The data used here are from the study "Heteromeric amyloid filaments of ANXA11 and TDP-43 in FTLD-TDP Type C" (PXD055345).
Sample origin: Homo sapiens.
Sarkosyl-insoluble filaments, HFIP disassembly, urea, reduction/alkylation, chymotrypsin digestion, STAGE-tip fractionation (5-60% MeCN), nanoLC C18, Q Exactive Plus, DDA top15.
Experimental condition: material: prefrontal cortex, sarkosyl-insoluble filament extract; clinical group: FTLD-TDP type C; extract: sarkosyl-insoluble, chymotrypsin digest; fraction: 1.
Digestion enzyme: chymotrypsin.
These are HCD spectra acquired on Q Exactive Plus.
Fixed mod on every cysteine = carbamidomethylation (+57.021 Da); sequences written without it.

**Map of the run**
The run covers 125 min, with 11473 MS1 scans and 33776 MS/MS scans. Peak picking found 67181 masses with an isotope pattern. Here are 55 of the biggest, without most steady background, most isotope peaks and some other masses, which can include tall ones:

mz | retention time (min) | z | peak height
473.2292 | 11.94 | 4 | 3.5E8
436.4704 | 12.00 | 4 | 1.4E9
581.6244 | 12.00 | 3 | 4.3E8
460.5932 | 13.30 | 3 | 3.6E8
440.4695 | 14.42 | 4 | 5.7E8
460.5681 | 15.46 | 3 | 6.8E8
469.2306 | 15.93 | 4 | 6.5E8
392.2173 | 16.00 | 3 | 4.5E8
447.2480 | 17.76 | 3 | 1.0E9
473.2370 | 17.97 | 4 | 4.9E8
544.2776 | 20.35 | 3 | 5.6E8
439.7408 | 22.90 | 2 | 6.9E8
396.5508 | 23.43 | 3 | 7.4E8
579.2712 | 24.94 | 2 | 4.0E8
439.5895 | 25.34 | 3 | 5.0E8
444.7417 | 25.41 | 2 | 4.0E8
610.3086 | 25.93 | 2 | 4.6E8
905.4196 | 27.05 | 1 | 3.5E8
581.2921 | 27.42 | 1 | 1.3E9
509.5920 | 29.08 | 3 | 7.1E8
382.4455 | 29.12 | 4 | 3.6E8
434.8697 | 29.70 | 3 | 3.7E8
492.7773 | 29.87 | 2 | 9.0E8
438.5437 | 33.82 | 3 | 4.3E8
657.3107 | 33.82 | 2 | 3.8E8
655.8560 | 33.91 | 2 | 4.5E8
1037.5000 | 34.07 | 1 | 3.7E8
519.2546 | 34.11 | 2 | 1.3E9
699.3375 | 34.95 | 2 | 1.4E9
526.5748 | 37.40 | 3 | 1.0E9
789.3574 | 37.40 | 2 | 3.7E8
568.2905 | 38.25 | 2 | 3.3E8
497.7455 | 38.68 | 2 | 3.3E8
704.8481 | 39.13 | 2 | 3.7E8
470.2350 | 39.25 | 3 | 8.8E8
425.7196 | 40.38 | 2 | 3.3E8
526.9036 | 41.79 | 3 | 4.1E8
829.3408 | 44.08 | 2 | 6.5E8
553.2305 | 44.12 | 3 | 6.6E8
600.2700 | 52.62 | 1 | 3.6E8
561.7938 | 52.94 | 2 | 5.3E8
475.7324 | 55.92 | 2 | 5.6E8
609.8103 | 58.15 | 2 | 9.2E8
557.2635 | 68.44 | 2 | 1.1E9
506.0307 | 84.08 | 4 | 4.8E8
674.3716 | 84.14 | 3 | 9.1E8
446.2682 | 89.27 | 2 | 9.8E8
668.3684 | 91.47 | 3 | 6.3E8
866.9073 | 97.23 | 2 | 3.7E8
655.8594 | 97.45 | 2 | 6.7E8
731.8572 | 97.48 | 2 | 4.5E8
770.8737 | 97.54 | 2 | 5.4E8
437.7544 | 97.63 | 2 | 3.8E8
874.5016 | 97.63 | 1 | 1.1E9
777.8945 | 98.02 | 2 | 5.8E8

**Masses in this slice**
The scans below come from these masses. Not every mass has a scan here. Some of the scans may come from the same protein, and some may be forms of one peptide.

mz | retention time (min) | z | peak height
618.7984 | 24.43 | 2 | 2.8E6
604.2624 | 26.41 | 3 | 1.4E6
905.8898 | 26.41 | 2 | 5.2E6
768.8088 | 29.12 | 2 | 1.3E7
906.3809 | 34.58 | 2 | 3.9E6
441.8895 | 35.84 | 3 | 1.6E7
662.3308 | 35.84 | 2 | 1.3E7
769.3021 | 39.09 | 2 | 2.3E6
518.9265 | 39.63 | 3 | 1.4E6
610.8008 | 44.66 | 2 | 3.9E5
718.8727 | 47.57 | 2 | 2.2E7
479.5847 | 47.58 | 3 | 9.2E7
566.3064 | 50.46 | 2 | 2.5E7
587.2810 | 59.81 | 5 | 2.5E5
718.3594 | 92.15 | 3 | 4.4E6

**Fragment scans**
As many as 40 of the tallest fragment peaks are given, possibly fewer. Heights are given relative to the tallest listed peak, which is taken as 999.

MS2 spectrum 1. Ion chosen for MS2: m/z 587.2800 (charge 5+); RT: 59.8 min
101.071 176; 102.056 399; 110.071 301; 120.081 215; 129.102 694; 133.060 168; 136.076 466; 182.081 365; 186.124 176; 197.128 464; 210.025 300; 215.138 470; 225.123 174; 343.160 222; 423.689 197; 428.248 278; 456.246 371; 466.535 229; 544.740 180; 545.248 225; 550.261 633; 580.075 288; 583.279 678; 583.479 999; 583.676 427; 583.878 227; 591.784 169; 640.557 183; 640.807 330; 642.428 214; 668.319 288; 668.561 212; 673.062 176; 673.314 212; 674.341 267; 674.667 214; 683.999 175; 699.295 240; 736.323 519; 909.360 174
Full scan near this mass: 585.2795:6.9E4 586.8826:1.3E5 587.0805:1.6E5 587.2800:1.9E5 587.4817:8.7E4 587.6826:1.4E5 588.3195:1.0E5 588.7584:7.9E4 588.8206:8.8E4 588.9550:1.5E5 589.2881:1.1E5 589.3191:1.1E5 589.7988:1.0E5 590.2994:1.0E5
Peak labels: y1 (182.081), y4 (550.261), y6 (736.323), y9++ (544.740), y12++ (699.295), y12+++ (466.535), y7-H2O++ (423.689), b2-H2O (225.123), a1 (102.056), a2 (215.138), parent-H2O^5 (583.279), parent-NH3^5 (583.479), internal GK (186.124), internal LEGK (428.248), immonium Q (101.071), immonium H (110.071), immonium Y (136.076), parent-NH3^5 isotope (583.676), parent-NH3^5 2nd isotope (583.878)
Best candidate: ELEGKIKEWYEKHGN[Deamidated]SHQGEPRDY isolated at M+2
Confidence: tentative
Protein: Keratin, type I cytoskeletal 10 (KRT10, P13645) (or a close relative), a common contaminant, if the peptide is right

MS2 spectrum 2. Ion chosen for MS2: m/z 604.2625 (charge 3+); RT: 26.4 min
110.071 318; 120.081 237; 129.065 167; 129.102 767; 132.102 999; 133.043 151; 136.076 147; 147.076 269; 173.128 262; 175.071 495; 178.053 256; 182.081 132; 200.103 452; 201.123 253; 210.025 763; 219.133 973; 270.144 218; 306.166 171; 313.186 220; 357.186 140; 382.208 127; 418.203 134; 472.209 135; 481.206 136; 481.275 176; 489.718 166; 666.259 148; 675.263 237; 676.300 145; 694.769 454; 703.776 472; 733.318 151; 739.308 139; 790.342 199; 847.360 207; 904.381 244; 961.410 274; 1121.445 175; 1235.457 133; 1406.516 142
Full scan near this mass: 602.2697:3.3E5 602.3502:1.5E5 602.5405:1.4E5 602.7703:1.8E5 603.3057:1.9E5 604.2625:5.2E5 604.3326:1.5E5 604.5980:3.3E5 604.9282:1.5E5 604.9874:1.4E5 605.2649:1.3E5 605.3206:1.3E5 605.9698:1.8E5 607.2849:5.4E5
Peak labels: y1 (132.102), y2 (219.133), y3 (306.166), b2 (175.071), b4 (418.203), b8 (676.300), b9 (733.318), b10 (790.342), b11 (847.360), b12 (904.381), b13 (961.410), b13++ (481.206), b14 (1121.445), b18++ (675.263), b19++ (703.776), y2-H2O (201.123), b18-H2O++ (666.259), b19-H2O++ (694.769), a2 (147.076), immonium C(cam) (133.043)
Best candidate: SSSRSGGGGGGGGCGGGGGVSSL
Confidence: firm
Protein: Keratin, type I cytoskeletal 10 (KRT10, P13645) (or a close relative), a common contaminant

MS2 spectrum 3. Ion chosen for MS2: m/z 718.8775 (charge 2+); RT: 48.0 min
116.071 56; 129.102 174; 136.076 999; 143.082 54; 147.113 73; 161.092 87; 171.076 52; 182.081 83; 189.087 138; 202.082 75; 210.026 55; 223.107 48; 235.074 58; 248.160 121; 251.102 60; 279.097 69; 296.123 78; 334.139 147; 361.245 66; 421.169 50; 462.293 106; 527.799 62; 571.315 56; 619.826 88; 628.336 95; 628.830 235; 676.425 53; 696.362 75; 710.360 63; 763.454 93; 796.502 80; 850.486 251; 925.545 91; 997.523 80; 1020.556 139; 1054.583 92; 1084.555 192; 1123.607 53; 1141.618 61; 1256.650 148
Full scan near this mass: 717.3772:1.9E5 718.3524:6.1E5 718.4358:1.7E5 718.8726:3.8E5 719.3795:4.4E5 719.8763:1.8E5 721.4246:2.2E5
Peak labels: y1 (182.081), y2 (296.123), b7 (796.502), b8 (925.545), b9 (1054.583), b9++ (527.799), b10 (1141.618), b10++ (571.315), b11++ (628.336), y2-NH3 (279.097), b10-H2O (1123.607), b11-NH3++ (619.826), parent-NH3++ (710.360), internal SN (202.082), immonium Y (136.076)
Best candidate: LDKVRALEESNY
Confidence: good
Protein: Keratin, type I cytoskeletal 10 (KRT10, P13645) (or a close relative), a common contaminant

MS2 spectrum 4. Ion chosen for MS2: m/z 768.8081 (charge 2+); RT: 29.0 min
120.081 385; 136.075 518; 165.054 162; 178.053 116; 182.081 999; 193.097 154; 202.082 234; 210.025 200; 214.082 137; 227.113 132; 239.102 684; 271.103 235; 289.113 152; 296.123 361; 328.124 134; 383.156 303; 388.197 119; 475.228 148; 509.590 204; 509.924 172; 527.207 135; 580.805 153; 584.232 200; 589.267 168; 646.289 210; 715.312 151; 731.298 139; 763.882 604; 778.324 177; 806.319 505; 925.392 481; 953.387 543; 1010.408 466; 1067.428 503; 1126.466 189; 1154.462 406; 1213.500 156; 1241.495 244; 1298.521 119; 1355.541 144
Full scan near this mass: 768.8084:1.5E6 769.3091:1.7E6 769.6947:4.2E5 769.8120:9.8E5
Peak labels: y1 (182.081), y2 (239.102), y3 (296.123), y4 (383.156), y6 (527.207), y7 (584.232), y8 (731.298), b4 (388.197), b5 (475.228), b7 (589.267), b8 (646.289), b9 (806.319), b10 (953.387), b11 (1010.408), b12 (1067.428), b13 (1154.462), b14 (1241.495), b15 (1298.521), b16 (1355.541), b2-NH3 (227.113), a9 (778.324), a10 (925.392), a13 (1126.466), a14 (1213.500), internal SGG (202.082), internal GSSG (289.113), immonium F (120.081), immonium Y (136.075)
Best candidate: SRGSSGGGCFGGSSGGY
Confidence: firm
Protein: Keratin, type I cytoskeletal 10 (KRT10, P13645) (or a close relative), a common contaminant

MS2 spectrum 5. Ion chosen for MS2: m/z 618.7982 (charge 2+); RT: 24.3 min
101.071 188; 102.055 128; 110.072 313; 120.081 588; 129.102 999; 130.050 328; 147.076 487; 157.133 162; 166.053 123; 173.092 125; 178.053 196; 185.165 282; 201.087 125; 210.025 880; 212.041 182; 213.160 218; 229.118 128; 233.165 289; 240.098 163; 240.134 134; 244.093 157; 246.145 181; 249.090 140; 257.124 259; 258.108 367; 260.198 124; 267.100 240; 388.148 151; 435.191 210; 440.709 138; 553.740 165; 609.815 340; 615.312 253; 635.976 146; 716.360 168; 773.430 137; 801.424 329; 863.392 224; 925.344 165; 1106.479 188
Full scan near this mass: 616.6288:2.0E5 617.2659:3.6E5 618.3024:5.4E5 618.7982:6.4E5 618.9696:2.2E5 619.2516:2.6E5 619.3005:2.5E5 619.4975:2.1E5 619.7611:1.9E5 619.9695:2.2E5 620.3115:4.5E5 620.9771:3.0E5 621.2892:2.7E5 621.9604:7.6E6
Peak labels: y2 (246.145), b4 (388.148), b6 (615.312), b7 (716.360), b8 (863.392), y2-NH3 (229.118), immonium Q (101.071), immonium E (102.055)
Best candidate: SGNEKVTM[Oxidation]QNL
Confidence: good
Protein: Keratin, type I cytoskeletal 10 (KRT10, P13645) (or a close relative), a common contaminant

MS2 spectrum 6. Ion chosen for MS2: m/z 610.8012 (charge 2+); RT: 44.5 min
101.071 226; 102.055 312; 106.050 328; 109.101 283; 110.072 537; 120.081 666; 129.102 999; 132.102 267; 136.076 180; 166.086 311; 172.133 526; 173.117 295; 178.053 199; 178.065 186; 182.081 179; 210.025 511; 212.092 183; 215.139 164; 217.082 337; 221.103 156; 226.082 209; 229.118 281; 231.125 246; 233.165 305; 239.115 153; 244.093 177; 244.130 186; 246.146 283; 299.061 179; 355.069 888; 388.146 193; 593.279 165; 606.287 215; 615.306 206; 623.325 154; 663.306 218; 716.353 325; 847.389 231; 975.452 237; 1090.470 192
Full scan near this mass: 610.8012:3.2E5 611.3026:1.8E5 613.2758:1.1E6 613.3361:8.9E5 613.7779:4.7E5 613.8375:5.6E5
Relative to scan 5, the neutral mass is about 15.99 Da lighter. Shared peaks include that scan's b4, b6, b7 and y2. Shifted by that mass: scan 5's b8 to 847.389.
Peak labels: y1 (132.102), y2 (246.146), y5 (606.287), b4 (388.146), b6 (615.306), b7 (716.353), b8 (847.389), b9 (975.452), y2-NH3 (229.118), immonium Q (101.071), immonium E (102.055)
Best candidate: SGNEKVTMQNL
Confidence: firm
Protein: Keratin, type I cytoskeletal 10 (KRT10, P13645) (or a close relative), a common contaminant

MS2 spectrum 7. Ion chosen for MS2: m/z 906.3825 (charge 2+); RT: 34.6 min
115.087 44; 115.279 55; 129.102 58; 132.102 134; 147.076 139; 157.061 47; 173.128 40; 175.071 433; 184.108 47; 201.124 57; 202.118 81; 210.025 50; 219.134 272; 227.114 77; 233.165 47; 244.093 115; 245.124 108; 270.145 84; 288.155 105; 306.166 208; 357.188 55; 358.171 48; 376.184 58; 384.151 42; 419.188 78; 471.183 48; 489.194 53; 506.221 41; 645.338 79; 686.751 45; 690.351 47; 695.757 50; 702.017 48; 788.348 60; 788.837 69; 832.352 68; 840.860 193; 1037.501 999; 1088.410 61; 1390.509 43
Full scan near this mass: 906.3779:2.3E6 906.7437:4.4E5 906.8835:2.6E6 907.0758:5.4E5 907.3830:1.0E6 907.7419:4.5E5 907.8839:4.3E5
Peak labels: y1 (132.102), y2 (219.134), y3 (306.166), b2 (175.071), b4 (419.188), b5 (506.221), y2-H2O (201.124), y3-H2O (288.155), b2-H2O (157.061), b3-H2O (244.093), b5-NH3 (489.194), b19-NH3 (1390.509), b19-NH3++ (695.757), a2 (147.076), internal SR[Deamidated]-H2O (227.114), internal SR[Deamidated] (245.124)
Best candidate: SSSR[Deamidated]SGGGGGGGGCGGGGGVSSL
Confidence: tentative
Protein: Keratin, type I cytoskeletal 10 (KRT10, P13645) (or a close relative), a common contaminant, if the peptide is right

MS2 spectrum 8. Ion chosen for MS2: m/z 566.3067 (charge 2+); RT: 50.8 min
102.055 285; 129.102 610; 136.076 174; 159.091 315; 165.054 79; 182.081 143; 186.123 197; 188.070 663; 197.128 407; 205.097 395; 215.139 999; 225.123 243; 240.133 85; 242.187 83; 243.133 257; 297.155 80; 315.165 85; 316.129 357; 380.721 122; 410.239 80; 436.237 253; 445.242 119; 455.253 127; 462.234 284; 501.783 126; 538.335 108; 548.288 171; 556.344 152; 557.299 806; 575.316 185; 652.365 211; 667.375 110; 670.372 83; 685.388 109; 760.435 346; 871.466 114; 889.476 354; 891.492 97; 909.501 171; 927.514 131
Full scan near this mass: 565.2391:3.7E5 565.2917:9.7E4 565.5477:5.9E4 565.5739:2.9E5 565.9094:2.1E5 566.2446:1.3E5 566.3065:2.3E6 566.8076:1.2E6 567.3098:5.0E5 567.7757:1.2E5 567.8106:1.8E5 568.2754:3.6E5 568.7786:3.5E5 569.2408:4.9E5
Peak labels: y1 (205.097), y3 (462.234), y4 (575.316), y6 (760.435), y6++ (380.721), y7 (889.476), y7++ (445.242), y8++ (501.783), b2 (243.133), b6 (670.372), b8 (927.514), y2-H2O (316.129), y7-H2O (871.466), y7-H2O++ (436.237), b2-H2O (225.123), b6-H2O (652.365), b8-H2O (909.501), b8-H2O++ (455.253), a1 (102.055), a2 (215.139), internal GK (186.123), internal KI (242.187), internal EGK-H2O (297.155), internal EGK (315.165), immonium W (159.091)
Best candidate: ELEGKIKEW
Confidence: firm
Protein: Keratin, type I cytoskeletal 10 (KRT10, P13645) (or a close relative), a common contaminant

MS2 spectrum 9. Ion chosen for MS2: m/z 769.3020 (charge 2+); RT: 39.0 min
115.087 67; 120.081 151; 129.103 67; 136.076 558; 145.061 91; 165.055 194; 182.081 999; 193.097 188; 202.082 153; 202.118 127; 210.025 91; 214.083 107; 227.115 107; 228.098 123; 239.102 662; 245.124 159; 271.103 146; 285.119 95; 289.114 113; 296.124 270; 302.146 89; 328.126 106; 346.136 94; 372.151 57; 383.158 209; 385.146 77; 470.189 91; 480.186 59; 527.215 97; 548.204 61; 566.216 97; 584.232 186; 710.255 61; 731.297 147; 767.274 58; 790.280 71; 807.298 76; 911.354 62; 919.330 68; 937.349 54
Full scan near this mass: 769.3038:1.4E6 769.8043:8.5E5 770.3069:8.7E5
Compared with scan 4, this peptide measures about 0.99 Da heavier. Recurring here: that scan's y1, y2, y3, y4, y6, y7 and y8. Shifted by that mass: that scan's b9 to 807.298.
Peak labels: y1 (182.081), y2 (239.102), y3 (296.124), y4 (383.158), y5 (470.189), y6 (527.215), y7 (584.232), y8 (731.297), b2 (245.124), b3 (302.146), b9 (807.298), y7-H2O (566.216), b2-H2O (227.115), b2-NH3 (228.098), b3-NH3 (285.119), b4-NH3 (372.151), b9-NH3 (790.280), b10-NH3 (937.349), internal GS (145.061), internal SGG (202.082), internal GSSG (289.114), immonium F (120.081), immonium Y (136.076)
Best candidate: SR[Deamidated]GSSGGGCFGGSSGGY
Confidence: good
Protein: Keratin, type I cytoskeletal 10 (KRT10, P13645) (or a close relative), a common contaminant

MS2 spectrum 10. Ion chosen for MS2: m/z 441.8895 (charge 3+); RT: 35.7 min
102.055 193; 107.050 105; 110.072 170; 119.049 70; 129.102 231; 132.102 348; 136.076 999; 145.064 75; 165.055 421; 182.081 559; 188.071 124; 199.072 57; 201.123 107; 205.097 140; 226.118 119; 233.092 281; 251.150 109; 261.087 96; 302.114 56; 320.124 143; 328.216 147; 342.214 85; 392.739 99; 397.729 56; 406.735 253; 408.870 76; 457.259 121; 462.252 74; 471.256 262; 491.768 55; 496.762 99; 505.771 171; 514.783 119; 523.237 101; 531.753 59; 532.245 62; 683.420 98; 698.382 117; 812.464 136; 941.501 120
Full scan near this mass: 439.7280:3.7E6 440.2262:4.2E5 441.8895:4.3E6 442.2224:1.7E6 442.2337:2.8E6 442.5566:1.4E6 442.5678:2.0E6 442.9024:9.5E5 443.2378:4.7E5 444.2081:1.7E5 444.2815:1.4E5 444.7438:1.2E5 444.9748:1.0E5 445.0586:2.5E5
Compared with scan 3, this peptide measures about 113.09 Da lighter. The peaks in common include that scan's y1. Shifted by that mass, divided by the ion's charge: scan 3's b7 to 683.420 (b6 here), b8 to 812.464 (b7 here), b9 to 941.501 (b8 here), b9++ to 471.256 (b8++ here).
Peak labels: y1 (182.081), b6 (683.420), b6++ (342.214), b7 (812.464), b7++ (406.735), b8 (941.501), b8++ (471.256), b2-H2O (226.118), b7-H2O++ (397.729), b8-H2O++ (462.252), b9-H2O++ (505.771), immonium E (102.055), immonium Y (136.076)
Best candidate: DKVRALEESNY
Confidence: good
Protein: Keratin, type I cytoskeletal 10 (KRT10, P13645) (or a close relative), a common contaminant

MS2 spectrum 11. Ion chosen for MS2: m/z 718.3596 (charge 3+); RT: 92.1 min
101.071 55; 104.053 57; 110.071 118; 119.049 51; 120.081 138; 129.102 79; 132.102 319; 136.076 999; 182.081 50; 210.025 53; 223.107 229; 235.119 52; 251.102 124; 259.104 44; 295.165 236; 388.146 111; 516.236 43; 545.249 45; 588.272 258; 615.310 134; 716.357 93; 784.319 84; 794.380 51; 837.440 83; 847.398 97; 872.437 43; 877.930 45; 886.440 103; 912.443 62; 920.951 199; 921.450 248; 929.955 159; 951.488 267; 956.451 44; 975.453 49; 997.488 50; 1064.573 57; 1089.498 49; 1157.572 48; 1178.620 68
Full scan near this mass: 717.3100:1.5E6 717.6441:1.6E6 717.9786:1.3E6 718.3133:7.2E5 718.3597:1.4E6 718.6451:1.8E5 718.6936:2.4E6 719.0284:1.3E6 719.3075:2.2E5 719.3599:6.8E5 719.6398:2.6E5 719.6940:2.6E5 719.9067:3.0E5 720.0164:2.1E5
Relative to scan 6, this peptide measures about 932.47 Da heavier. Recurring here: scan 6's b4, b6, b7, b8, b9 and y1. Moved by the same mass: that scan's y2 to 1178.620 (y10 here).
Peak labels: y1 (132.102), y2 (295.165), y7 (837.440), y8 (951.488), y9 (1064.573), y10 (1178.620), b3 (259.104), b4 (388.146), b5 (516.236), b6 (615.310), b7 (716.357), b8 (847.398), b9 (975.453), b10 (1089.498), b10++ (545.249), b14++ (794.380), b16++ (886.440), b17++ (929.955), b16-NH3++ (877.930), b17-H2O++ (920.951), b17-NH3++ (921.450), internal SY-CO (223.107), internal SY (251.102), immonium Q (101.071), immonium M (104.053), immonium Y (136.076)
Best candidate: SGNEKVTMQNLNDRLASYL
Confidence: firm
Protein: Keratin, type I cytoskeletal 10 (KRT10, P13645) (or a close relative), a common contaminant

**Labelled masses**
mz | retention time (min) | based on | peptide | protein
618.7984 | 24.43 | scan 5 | SGNEKVTM[Oxidation]QNL | KRT10 (or a close relative), a contaminant
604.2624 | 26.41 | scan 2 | SSSRSGGGGGGGGCGGGGGVSSL | KRT10 (or a close relative), a contaminant
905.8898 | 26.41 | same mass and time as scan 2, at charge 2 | SSSRSGGGGGGGGCGGGGGVSSL | KRT10 (or a close relative), a contaminant
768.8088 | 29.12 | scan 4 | SRGSSGGGCFGGSSGGY | KRT10 (or a close relative), a contaminant
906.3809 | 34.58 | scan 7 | SSSR[Deamidated]SGGGGGGGGCGGGGGVSSL (only a guess) | KRT10 (or a close relative), a contaminant, if the peptide is right
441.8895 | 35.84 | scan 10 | DKVRALEESNY | KRT10 (or a close relative), a contaminant
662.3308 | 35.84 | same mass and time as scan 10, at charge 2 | DKVRALEESNY | KRT10 (or a close relative), a contaminant
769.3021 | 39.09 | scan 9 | SR[Deamidated]GSSGGGCFGGSSGGY | KRT10 (or a close relative), a contaminant
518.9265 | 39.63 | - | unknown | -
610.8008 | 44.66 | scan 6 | SGNEKVTMQNL | KRT10 (or a close relative), a contaminant
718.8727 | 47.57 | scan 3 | LDKVRALEESNY | KRT10 (or a close relative), a contaminant
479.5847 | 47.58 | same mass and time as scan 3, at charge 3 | LDKVRALEESNY | KRT10 (or a close relative), a contaminant
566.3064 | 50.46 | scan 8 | ELEGKIKEW | KRT10 (or a close relative), a contaminant
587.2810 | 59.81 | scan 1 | ELEGKIKEWYEKHGN[Deamidated]SHQGEPRDY isolated at M+2 (uncertain) | KRT10 (or a close relative), a contaminant, if the peptide is right
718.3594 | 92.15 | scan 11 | SGNEKVTMQNLNDRLASYL | KRT10 (or a close relative), a contaminant

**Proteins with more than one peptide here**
- Scans 2, 3, 4, 5, 6, 8, 9, 10 and 11: 7 peptides of Keratin, type I cytoskeletal 10 (KRT10, P13645), a common contaminant. These scans cover residues 12-34, 58-74 and 143-181 of its 584 residues. 2 of the peptides could also come from a close relative. Scans 1 and 7 may belong here too.